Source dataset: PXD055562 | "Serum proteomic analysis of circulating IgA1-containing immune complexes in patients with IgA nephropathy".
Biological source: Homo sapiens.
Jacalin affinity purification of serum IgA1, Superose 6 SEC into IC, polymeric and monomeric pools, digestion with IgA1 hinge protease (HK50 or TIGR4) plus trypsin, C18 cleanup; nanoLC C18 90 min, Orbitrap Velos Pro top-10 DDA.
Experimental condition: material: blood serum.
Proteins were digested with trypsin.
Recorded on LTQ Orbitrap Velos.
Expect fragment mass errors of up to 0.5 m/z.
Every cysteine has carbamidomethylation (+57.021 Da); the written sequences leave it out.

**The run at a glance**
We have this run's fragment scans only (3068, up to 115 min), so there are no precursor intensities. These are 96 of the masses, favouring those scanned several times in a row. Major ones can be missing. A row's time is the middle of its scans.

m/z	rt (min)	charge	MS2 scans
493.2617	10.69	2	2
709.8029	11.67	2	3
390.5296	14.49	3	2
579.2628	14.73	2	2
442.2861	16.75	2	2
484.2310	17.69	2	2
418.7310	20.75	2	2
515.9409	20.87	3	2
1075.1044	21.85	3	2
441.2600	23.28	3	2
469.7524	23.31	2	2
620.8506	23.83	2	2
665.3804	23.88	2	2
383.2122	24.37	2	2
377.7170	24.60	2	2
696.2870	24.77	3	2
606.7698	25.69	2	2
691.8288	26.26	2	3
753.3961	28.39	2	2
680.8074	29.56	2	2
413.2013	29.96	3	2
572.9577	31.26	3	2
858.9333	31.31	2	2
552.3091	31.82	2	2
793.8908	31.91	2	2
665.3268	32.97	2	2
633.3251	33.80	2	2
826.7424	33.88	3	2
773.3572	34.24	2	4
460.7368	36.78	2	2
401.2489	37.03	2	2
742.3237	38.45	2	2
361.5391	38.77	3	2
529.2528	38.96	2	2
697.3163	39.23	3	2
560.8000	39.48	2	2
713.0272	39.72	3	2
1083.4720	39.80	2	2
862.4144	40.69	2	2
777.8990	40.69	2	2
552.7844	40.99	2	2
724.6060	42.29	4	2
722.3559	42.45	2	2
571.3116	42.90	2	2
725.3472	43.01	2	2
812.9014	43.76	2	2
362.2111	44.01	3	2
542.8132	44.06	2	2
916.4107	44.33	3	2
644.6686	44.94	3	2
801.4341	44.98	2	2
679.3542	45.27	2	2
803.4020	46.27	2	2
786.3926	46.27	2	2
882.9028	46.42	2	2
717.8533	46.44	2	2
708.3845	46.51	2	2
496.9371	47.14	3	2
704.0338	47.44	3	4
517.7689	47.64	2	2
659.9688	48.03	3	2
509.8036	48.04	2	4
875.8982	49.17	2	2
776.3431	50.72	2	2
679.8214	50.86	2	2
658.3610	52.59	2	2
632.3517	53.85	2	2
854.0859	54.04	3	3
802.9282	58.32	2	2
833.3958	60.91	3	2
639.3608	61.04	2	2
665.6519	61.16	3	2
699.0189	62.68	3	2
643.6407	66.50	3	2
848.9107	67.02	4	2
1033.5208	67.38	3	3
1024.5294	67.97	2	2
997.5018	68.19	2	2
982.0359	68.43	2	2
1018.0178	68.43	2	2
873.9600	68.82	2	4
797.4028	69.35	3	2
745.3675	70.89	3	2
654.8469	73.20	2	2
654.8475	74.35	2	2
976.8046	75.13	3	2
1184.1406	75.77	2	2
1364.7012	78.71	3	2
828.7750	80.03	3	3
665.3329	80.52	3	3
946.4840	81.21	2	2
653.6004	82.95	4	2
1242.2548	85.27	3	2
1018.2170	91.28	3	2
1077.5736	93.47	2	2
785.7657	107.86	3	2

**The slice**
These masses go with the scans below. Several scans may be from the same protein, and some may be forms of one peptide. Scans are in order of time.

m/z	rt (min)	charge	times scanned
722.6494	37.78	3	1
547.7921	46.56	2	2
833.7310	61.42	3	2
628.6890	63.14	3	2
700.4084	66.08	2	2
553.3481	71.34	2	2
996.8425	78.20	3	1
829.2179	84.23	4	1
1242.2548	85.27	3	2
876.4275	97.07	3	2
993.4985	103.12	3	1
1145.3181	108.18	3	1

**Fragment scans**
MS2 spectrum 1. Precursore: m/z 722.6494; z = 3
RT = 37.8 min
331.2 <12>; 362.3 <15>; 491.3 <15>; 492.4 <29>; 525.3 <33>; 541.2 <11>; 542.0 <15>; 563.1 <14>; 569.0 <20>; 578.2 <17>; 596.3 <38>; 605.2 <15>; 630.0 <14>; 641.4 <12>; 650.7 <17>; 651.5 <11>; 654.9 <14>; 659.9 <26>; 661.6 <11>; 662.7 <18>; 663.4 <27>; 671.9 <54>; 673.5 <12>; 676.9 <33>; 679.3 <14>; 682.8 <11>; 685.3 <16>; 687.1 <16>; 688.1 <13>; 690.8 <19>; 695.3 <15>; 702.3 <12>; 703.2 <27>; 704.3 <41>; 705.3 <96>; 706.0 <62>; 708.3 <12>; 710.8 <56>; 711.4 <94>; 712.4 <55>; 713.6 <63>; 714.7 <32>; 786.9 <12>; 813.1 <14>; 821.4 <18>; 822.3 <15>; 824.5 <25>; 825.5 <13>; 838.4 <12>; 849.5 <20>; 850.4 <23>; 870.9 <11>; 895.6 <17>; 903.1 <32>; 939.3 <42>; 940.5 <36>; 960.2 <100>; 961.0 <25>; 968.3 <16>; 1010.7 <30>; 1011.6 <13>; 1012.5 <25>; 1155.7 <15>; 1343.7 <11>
Explained peaks: 362.3 (y3) | 525.3 (y4) | 596.3 (y5) | 711.4 (y6) | 824.5 (y7) | 939.3 (y8) | 838.4 (y14++) | 895.6 (y15++) | 491.3 (b4) | 605.2 (b5) | 849.5 (b7) | 1012.5 (b8) | 671.9 (b11++) | 903.1 (b15++) | 960.2 (b16++) | 1010.7 (b17++) | 702.3 (b6-H2O) | 578.2 (y5-H2O or y10++) | 821.4 (b14++ or a7) | 712.4 (y6 iso1) | 825.5 (y7 iso1)
ID: TQFNNN[Deamidated]EYSQDLDAYNTK (40%) / TQFNNNEYSQ[Deamidated]DLDAYNTK (35%) / TQFNN[Deamidated]NEYSQDLDAYNTK (10%)

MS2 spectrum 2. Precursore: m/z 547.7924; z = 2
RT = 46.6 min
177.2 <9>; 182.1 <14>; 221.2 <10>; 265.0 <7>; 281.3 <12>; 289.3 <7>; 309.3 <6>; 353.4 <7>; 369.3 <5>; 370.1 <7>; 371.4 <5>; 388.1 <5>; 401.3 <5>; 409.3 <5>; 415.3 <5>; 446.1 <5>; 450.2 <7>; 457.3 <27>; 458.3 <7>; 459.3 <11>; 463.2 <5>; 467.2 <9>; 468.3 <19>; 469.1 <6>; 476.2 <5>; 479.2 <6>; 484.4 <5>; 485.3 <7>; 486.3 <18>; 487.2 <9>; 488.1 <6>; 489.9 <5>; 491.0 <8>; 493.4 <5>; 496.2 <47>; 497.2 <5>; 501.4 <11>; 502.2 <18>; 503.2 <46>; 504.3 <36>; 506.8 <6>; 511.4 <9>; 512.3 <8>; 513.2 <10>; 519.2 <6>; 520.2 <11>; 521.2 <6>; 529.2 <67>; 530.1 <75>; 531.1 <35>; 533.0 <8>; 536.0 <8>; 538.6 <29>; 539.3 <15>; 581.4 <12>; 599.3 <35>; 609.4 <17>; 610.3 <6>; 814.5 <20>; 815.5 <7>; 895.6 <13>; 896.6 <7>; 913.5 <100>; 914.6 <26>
Explained peaks: 182.1 (y1) | 281.3 (y2) | 409.3 (y3) | 496.2 (y4) | 609.4 (y5) | 486.3 (b5) | 599.3 (b6) | 814.5 (b8) | 913.5 (b9) | 479.2 (y4-NH3) | 369.3 (b4-H2O) | 468.3 (b5-H2O) | 581.4 (b6-H2O) | 895.6 (b9-H2O) | 538.6 (precursor-H2O++) | 469.1 (b5-H2O iso1) | 497.2 (y4 iso1) | 610.3 (y5 iso1) | 815.5 (b8 iso1) | 914.6 (b9 iso1)
ID: EVGTVLSQVY (99%)

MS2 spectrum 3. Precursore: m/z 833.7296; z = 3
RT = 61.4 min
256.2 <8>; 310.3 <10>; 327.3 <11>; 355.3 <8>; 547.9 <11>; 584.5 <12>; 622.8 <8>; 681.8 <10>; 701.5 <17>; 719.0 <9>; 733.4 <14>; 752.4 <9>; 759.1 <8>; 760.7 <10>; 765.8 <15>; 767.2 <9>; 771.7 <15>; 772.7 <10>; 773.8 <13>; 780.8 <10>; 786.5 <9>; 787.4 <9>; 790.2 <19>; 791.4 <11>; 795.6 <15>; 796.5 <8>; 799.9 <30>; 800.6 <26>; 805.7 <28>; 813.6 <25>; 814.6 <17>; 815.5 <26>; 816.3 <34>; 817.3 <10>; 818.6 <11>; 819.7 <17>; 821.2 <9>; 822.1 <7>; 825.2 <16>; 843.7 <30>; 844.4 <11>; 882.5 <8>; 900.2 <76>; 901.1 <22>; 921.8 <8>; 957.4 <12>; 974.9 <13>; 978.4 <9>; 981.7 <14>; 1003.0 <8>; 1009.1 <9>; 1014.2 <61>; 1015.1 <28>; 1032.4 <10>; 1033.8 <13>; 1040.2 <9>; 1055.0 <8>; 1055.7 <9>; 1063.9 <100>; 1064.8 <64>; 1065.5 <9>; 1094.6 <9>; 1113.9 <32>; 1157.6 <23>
Explained peaks: 1094.6 (y10) | 547.9 (y10++) | 799.9 (y14++) | 843.7 (y15++) | 900.2 (y16++) | 1014.2 (y18++) | 1063.9 (y19++) | 771.7 (y21+++) | 813.6 (b8) | 256.2 (b3-H2O) | 355.3 (b4-H2O) | 795.6 (b8-H2O) | 882.5 (b9-H2O) | 796.5 (b8-H2O iso1) | 814.6 (b8 iso1)
ID: ADSVVDLLSYNVQGSGETTYDHK picked at isotope +1 (35%) / ADSVVDLLSYN[Deamidated]VQGSGETTYDHK (5%)

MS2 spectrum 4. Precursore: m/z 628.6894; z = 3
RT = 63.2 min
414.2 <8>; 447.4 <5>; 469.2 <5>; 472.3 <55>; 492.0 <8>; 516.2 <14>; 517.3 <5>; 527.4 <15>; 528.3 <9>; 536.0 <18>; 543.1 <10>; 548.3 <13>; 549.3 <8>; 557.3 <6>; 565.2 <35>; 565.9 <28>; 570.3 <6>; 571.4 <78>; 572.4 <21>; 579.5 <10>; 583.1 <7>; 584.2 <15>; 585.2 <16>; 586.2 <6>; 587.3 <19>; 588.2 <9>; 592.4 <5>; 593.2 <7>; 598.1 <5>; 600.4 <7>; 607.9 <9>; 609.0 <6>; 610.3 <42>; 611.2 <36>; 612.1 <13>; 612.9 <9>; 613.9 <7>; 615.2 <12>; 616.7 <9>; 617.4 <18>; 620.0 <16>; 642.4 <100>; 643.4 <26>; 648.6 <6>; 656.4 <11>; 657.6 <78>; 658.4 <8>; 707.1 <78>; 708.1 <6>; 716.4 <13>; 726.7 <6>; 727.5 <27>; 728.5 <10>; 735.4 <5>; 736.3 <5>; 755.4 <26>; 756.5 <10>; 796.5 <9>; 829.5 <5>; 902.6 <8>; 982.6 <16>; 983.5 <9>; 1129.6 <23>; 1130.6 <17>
Explained peaks: 472.3 (y4) | 571.4 (y5) | 642.4 (y6) | 902.6 (y8) | 536.0 (y10++) | 579.5 (y11++) | 615.2 (y12++) | 414.2 (b4) | 527.4 (b5) | 656.4 (b6) | 982.6 (b10) | 492.0 (b10++) | 1129.6 (b11) | 565.2 (b11++) | 657.6 (b13++) | 707.1 (b14++) | 447.4 (b9-H2O++) | 755.4 (y7 or b15++) | 572.4 (y5 iso1) | 643.4 (y6 iso1) | 983.5 (b10 iso1) | 1130.6 (b11 iso1)
ID: VSVQLEASPAFLAVPVEK (99%)

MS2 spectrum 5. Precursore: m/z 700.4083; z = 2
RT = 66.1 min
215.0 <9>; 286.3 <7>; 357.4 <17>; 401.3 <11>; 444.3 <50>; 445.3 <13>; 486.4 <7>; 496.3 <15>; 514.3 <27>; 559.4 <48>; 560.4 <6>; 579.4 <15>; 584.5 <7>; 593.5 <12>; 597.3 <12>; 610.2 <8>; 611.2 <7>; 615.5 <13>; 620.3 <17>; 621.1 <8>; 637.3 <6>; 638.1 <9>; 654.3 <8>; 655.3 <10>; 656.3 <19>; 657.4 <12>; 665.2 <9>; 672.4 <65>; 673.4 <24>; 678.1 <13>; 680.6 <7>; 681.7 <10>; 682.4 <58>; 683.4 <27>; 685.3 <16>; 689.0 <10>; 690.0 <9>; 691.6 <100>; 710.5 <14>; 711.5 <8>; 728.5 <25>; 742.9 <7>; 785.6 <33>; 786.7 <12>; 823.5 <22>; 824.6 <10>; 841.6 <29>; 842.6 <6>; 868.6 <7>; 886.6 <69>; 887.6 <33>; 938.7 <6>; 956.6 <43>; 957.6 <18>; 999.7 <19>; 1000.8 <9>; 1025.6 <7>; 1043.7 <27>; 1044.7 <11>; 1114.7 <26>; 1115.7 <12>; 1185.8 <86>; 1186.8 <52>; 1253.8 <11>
Explained peaks: 357.4 (y3) | 444.3 (y4) | 559.4 (y5) | 672.4 (y6) | 785.6 (y7) | 886.6 (y8) | 999.7 (y9) | 1114.7 (y10) | 1185.8 (y11) | 593.5 (y11++) | 286.3 (b3) | 401.3 (b4) | 514.3 (b5) | 615.5 (b6) | 728.5 (b7) | 841.6 (b8) | 956.6 (b9) | 1043.7 (b10) | 1253.8 (b12) | 654.3 (y6-H2O) | 868.6 (y8-H2O) | 584.5 (y11-H2O++) | 496.3 (b5-H2O) | 597.3 (b6-H2O) | 710.5 (b7-H2O) | 823.5 (b8-H2O) | 938.7 (b9-H2O) | 1025.6 (b10-H2O) | 486.4 (a5) | 691.6 (precursor-H2O++) | 445.3 (y4 iso1) | 560.4 (y5 iso1) | 673.4 (y6 iso1) | 711.5 (b7-H2O iso1) | 786.7 (y7 iso1) | 824.6 (b8-H2O iso1) | 842.6 (b8 iso1) | 887.6 (y8 iso1) | 957.6 (b9 iso1) | 1000.8 (y9 iso1) | 1044.7 (b10 iso1) | 1115.7 (y10 iso1) | 1186.8 (y11 iso1)
ID: TLADLTLLDSPIK (99%)

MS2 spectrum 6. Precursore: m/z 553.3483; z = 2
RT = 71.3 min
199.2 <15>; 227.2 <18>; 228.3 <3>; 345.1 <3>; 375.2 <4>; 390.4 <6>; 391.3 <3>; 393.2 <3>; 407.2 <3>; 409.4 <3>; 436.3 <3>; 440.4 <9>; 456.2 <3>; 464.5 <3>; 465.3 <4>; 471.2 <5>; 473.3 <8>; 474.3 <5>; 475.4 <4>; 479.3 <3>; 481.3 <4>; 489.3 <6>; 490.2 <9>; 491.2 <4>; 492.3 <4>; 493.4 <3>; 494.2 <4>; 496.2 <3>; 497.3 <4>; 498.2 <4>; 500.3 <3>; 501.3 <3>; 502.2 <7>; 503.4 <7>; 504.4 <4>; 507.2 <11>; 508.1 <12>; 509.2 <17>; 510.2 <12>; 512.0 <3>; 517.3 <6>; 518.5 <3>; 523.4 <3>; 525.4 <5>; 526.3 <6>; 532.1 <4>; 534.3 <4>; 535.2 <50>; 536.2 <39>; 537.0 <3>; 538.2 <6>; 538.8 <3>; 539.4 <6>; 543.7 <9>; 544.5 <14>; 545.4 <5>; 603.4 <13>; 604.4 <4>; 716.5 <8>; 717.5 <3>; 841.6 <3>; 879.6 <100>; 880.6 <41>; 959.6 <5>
Explained peaks: 603.4 (y5) | 716.5 (y6) | 879.6 (y7) | 440.4 (y7++) | 227.2 (b2) | 503.4 (b4) | 959.6 (b8) | 199.2 (a2) | 544.5 (precursor-H2O++) | 717.5 (y6 iso1) | 880.6 (y7 iso1)
ID: LIYITELLK (99%)

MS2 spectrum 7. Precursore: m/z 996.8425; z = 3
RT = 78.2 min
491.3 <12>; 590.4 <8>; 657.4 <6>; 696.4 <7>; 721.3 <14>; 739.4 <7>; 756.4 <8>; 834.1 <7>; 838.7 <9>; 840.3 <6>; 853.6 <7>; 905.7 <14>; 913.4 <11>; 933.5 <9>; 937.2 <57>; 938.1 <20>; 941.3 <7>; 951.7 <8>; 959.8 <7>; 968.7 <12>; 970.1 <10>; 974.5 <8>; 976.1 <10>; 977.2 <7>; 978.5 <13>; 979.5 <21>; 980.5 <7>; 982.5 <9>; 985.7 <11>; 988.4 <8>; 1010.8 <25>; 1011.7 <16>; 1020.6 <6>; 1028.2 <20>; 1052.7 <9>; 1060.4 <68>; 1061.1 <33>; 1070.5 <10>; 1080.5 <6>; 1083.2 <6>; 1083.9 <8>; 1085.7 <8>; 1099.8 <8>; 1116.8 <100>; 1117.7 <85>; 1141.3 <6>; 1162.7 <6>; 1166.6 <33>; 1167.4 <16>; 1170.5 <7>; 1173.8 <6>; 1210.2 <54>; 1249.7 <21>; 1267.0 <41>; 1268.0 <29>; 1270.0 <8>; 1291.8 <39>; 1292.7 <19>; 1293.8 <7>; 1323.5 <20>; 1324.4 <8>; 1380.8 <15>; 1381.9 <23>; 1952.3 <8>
Explained peaks: 491.3 (y4) | 590.4 (y5) | 696.4 (y12++) | 838.7 (y14++) | 937.2 (y16++) | 1010.8 (y17++) | 1060.4 (y18++) | 1116.8 (y19++) | 1166.6 (y20++) | 1210.2 (y21++) | 1267.0 (y22++) | 1323.5 (y23++) | 657.4 (b6) | 756.4 (b7) | 968.7 (b9) | 1249.7 (b22++) | 1070.5 (b19-NH3++ or b19-H2O++)
ID: LNDLNSVLVM[Oxidation]PTFHVPFTDLQ[Deamidated]VPSCK (75%)

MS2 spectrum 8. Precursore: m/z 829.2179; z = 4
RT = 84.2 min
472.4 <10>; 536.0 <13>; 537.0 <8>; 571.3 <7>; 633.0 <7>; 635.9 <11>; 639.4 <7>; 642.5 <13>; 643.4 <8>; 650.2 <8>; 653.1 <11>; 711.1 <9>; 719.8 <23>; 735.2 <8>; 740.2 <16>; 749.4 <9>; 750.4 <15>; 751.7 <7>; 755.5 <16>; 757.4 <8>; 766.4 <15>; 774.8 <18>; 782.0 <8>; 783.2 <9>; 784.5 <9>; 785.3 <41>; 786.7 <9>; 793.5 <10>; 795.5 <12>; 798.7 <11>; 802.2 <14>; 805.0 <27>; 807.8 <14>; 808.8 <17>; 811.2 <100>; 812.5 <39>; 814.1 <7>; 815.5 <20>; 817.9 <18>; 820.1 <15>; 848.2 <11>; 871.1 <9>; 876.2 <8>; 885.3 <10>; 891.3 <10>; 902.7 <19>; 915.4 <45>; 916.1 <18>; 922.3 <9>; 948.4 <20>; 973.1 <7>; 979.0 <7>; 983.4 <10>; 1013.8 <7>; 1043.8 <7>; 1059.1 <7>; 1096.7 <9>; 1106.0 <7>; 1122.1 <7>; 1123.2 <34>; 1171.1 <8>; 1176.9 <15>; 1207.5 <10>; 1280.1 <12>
Explained peaks: 472.4 (y4) | 571.3 (y5) | 642.5 (y6) | 755.5 (y7) | 902.7 (y8) | 536.0 (y10++) | 922.3 (b16++) | 979.0 (b17++) | 653.1 (b17+++) | 719.8 (b19+++) | 1122.1 (b20++) | 1280.1 (b23++) | 757.4 (b7-H2O) | 808.8 (b14++ or y22-H2O+++)
ID: ATVLNYLPKCIRVSVQLEASPAFLAVPVEK picked at isotope +1 (75%) / ATVLN[Deamidated]YLPKCIRVSVQLEASPAFLAVPVEK (5%) / ATVLNYLPKCIRVSVQ[Deamidated]LEASPAFLAVPVEK (5%)

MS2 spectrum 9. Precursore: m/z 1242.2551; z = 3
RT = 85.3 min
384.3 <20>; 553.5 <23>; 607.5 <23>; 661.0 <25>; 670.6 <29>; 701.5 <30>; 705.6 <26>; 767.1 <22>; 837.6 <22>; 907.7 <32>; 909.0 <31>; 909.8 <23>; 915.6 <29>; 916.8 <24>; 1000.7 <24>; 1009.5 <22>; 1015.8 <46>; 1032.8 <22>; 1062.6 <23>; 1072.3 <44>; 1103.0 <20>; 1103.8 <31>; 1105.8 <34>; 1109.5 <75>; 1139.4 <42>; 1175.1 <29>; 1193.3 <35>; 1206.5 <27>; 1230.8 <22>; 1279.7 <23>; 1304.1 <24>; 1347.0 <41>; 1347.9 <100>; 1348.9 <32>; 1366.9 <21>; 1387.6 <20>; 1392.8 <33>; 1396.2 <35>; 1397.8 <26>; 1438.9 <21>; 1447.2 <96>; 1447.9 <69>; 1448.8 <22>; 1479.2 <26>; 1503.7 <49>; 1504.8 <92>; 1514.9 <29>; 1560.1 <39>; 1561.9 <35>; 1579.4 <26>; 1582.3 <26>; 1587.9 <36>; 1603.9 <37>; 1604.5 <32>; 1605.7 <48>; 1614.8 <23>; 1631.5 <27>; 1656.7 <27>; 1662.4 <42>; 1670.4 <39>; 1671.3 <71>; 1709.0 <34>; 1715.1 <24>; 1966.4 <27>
Explained peaks: 907.7 (y8) | 1105.8 (y10) | 553.5 (y10++) | 1366.9 (y12) | 909.0 (y16++) | 1347.0 (y23++) | 1447.2 (y25++) | 1503.7 (y26++) | 1560.1 (y27++) | 1603.9 (y28++) | 1009.5 (b26+++) | 1670.4 (b29++) | 1387.6 (y24-H2O++) | 915.6 (b8-H2O) | 1504.8 (b26-H2O++)
ID: YFAHSILTVSEEEWN[Deamidated]TGETYTCVVAHEALPNR (50%)

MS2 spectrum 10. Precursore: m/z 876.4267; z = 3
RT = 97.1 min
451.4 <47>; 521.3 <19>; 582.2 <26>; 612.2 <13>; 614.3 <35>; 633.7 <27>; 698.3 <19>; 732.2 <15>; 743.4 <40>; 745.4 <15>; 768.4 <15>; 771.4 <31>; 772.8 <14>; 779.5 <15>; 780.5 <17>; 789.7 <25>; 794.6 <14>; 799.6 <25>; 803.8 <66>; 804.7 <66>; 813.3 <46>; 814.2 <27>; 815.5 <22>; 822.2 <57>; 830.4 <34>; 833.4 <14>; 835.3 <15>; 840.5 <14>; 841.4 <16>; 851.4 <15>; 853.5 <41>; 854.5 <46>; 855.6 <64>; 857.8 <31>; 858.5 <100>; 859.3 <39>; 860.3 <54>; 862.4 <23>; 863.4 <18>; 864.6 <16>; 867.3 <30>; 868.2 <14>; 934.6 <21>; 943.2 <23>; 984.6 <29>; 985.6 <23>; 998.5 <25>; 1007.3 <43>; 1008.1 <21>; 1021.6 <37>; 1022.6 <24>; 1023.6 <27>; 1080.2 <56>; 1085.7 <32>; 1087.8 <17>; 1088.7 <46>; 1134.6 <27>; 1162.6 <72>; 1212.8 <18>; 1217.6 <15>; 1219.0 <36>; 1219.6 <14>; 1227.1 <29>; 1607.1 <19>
Explained peaks: 451.4 (y3) | 614.3 (y4) | 743.4 (y5) | 984.6 (y7) | 803.8 (y12++) | 860.3 (y13++) | 1021.6 (b9) | 633.7 (b11++) | 771.4 (b13++) | 822.2 (b14++) | 1007.3 (b17++) | 1088.7 (b18++) | 854.5 (y6-NH3) | 1008.1 (y16-H2O++) | 1217.6 (b20-H2O++) | 794.6 (b7 or y12-H2O++) | 1085.7 (y8 or y17++) | 985.6 (y7 iso1) | 1022.6 (b9 iso1)
ID: NQDVHSINLPFFETLQEYFER picked at isotope +1 (50%) / NQDVHSINLPFFETLQ[Deamidated]EYFER (15%) / NQDVHSIN[Deamidated]LPFFETLQEYFER (10%) / N[Deamidated]QDVHSINLPFFETLQEYFER (5%)

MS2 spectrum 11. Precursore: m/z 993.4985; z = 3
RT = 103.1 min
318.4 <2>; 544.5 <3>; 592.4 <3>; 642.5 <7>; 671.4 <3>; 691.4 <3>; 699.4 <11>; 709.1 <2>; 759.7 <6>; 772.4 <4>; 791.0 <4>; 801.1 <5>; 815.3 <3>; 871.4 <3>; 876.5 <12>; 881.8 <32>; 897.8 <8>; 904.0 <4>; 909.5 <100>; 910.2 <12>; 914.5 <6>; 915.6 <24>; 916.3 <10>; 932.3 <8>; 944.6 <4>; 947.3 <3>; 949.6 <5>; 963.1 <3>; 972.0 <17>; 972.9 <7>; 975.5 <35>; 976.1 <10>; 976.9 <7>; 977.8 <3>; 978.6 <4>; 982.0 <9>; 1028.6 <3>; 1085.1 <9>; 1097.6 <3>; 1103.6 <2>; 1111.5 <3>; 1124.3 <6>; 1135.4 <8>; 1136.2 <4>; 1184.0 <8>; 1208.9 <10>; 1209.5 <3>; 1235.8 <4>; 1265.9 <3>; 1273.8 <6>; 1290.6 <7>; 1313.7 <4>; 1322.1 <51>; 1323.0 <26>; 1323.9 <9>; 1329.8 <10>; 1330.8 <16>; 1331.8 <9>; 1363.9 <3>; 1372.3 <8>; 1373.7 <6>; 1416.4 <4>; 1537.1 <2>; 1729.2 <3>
Explained peaks: 1329.8 (y11) | 914.5 (y15++) | 972.0 (y16++) | 1028.6 (y17++) | 1085.1 (y18++) | 1208.9 (y20++) | 1273.8 (y21++) | 1322.1 (y22++) | 881.8 (y22+++) | 915.6 (y23+++) | 963.1 (y16-H2O++) | 982.0 (b17-H2O++)
ID: FSTPEFTILN[Deamidated]TFHIPSFTIDFVEM[Oxidation]K (30%)

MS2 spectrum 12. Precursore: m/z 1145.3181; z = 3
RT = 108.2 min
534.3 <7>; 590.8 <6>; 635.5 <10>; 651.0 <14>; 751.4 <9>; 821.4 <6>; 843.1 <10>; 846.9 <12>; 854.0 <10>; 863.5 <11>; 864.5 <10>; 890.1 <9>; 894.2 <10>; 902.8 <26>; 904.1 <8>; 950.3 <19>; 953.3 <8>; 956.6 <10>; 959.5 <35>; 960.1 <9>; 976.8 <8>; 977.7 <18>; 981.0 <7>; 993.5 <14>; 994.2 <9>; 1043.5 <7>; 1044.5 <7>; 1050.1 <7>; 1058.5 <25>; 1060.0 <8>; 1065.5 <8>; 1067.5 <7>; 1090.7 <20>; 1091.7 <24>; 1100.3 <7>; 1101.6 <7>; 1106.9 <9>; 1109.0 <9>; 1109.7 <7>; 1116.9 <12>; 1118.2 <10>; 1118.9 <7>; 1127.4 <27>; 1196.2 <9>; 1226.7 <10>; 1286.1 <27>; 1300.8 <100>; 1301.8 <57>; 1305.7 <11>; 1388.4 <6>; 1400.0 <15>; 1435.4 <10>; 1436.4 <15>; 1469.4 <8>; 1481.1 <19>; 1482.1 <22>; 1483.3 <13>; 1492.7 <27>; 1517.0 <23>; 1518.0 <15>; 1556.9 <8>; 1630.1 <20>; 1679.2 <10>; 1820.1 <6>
Explained peaks: 635.5 (y5) | 863.5 (y7) | 976.8 (y8) | 1090.7 (y9) | 1300.8 (y11) | 651.0 (y11++) | 1517.0 (y13) | 1196.2 (y21++) | 1050.1 (y28+++) | 956.6 (b9) | 1481.1 (b14) | 959.5 (b18++) | 1067.5 (b20++) | 1286.1 (b24++) | 1400.0 (b26++) | 1435.4 (b27++) | 950.3 (b18-H2O++) | 1058.5 (b20-H2O++) | 1106.9 (b21-H2O++) | 902.8 (b17++ or y24+++) | 1630.1 (y14 or b30++) | 1301.8 (y11 iso1) | 1518.0 (y13 iso1)
ID: TLADLTLLDSPIKVPLLLSEPINIIDALEM[Oxidation]R picked at isotope +1 (40%) / TLADLTLLDSPIKVPLLLSEPIN[Deamidated]IIDALEM[Oxidation]R (25%)

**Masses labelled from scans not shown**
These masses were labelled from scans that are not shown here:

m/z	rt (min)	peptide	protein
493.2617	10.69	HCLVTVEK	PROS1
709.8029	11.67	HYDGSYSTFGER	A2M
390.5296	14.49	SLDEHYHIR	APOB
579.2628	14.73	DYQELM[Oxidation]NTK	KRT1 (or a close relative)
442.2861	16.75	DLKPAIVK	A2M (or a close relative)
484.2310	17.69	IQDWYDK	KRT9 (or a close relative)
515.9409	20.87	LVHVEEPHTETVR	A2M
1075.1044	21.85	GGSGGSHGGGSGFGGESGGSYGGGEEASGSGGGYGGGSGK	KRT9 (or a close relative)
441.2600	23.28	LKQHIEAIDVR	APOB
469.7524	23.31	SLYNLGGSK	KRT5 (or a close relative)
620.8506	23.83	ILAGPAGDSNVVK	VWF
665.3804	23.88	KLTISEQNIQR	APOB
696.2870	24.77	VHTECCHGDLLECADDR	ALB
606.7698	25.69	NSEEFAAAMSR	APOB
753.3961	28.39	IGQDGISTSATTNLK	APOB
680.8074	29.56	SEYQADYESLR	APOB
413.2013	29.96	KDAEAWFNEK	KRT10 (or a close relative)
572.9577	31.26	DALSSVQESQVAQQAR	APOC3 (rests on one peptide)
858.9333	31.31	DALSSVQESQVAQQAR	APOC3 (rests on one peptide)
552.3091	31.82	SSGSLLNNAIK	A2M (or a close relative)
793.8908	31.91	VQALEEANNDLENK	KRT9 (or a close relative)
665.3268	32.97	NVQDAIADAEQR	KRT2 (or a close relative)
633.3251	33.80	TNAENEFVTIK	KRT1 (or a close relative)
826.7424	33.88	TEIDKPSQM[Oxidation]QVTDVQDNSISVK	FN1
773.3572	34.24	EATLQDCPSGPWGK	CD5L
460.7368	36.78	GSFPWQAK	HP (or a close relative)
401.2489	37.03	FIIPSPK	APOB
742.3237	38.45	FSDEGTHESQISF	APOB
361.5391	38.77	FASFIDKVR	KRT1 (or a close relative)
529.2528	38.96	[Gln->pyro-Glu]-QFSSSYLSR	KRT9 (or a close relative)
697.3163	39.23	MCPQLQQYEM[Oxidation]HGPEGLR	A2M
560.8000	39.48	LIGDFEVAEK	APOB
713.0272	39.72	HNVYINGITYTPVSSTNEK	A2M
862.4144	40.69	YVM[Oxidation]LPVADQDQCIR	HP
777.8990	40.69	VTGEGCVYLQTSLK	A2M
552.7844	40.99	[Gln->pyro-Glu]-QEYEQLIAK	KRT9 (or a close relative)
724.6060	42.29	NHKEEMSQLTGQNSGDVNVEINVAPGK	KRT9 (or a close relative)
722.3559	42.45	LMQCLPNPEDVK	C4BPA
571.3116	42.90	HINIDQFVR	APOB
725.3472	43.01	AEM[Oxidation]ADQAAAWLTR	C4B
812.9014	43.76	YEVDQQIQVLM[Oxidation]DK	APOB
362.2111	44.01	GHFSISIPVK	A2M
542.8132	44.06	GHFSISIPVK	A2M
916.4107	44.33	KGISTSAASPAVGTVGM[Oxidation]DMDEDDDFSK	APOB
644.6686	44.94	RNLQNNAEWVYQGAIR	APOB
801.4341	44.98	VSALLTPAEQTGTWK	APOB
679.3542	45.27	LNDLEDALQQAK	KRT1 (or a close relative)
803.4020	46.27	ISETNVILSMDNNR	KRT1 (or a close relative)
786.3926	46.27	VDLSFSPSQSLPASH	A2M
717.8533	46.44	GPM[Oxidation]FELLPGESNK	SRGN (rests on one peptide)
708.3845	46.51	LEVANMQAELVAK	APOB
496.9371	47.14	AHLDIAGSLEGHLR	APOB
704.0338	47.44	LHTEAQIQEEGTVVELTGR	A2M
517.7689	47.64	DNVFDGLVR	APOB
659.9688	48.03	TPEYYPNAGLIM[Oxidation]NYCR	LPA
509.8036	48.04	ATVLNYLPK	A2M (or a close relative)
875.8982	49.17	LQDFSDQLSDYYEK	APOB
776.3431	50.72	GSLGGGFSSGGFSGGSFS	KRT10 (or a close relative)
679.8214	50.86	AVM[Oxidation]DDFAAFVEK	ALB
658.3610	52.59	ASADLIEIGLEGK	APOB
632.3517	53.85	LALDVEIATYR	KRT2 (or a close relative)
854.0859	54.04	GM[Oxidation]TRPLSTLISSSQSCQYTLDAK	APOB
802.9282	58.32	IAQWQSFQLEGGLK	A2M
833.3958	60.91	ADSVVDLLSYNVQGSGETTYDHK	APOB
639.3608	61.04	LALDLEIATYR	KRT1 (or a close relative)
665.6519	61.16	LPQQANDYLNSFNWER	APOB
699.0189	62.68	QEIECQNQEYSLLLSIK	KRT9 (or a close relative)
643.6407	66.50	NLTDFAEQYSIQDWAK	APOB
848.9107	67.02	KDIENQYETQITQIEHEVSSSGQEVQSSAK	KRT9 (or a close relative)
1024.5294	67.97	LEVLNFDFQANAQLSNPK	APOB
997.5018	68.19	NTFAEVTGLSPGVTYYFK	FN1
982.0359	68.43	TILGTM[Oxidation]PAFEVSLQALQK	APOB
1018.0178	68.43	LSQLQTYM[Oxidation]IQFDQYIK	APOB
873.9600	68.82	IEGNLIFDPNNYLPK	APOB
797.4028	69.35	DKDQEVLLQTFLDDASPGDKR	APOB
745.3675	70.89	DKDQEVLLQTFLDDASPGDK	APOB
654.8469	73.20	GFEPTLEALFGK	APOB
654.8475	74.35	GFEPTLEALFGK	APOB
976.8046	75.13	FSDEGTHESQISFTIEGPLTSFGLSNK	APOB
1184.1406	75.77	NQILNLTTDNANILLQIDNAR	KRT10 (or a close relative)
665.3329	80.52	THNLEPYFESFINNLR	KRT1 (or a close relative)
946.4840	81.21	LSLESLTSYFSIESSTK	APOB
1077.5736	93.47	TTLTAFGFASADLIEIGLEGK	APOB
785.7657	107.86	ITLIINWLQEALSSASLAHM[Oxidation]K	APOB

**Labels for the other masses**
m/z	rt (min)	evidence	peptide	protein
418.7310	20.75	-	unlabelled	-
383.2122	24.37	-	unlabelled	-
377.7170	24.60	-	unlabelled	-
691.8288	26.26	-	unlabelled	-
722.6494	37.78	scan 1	TQFNNN[Deamidated]EYSQDLDAYNTK (site uncertain)	APOB
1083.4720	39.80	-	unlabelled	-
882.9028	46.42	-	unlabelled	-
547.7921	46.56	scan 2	EVGTVLSQVY	APOB
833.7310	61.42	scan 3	ADSVVDLLSYNVQGSGETTYDHK picked at isotope +1 (only a guess)	APOB, if the peptide is right
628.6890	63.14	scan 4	VSVQLEASPAFLAVPVEK	A2M
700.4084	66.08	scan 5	TLADLTLLDSPIK	APOB
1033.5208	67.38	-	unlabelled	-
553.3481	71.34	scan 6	LIYITELLK	APOB
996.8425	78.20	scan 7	LNDLNSVLVM[Oxidation]PTFHVPFTDLQ[Deamidated]VPSCK (uncertain)	APOB, if the peptide is right
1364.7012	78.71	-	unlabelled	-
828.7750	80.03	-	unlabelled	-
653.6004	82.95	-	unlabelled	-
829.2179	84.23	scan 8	ATVLNYLPKCIRVSVQLEASPAFLAVPVEK picked at isotope +1 (modification uncertain)	A2M
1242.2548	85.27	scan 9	YFAHSILTVSEEEWN[Deamidated]TGETYTCVVAHEALPNR (uncertain)	IGHM, if the peptide is right
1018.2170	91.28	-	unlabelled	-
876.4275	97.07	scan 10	NQDVHSINLPFFETLQEYFER picked at isotope +1 (only a guess)	APOB, if the peptide is right
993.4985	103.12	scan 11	FSTPEFTILN[Deamidated]TFHIPSFTIDFVEM[Oxidation]K (only a guess)	APOB, if the peptide is right
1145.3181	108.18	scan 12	TLADLTLLDSPIKVPLLLSEPINIIDALEM[Oxidation]R picked at isotope +1 (only a guess)	APOB, if the peptide is right

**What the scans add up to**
- Scans 1, 2, 5 and 6: 4 peptides of Apolipoprotein B-100 (APOB, P04114). These scans cover residues 1985-2002, 2013-2025, 4223-4232 and 4532-4540 of its 4563 residues. Scans 3, 7, 10, 11 and 12 may belong here too.
- Scans 4 and 8: 2 peptides of Alpha-2-macroglobulin (A2M, P01023). These scans cover residues 812-841 of its 1474 residues.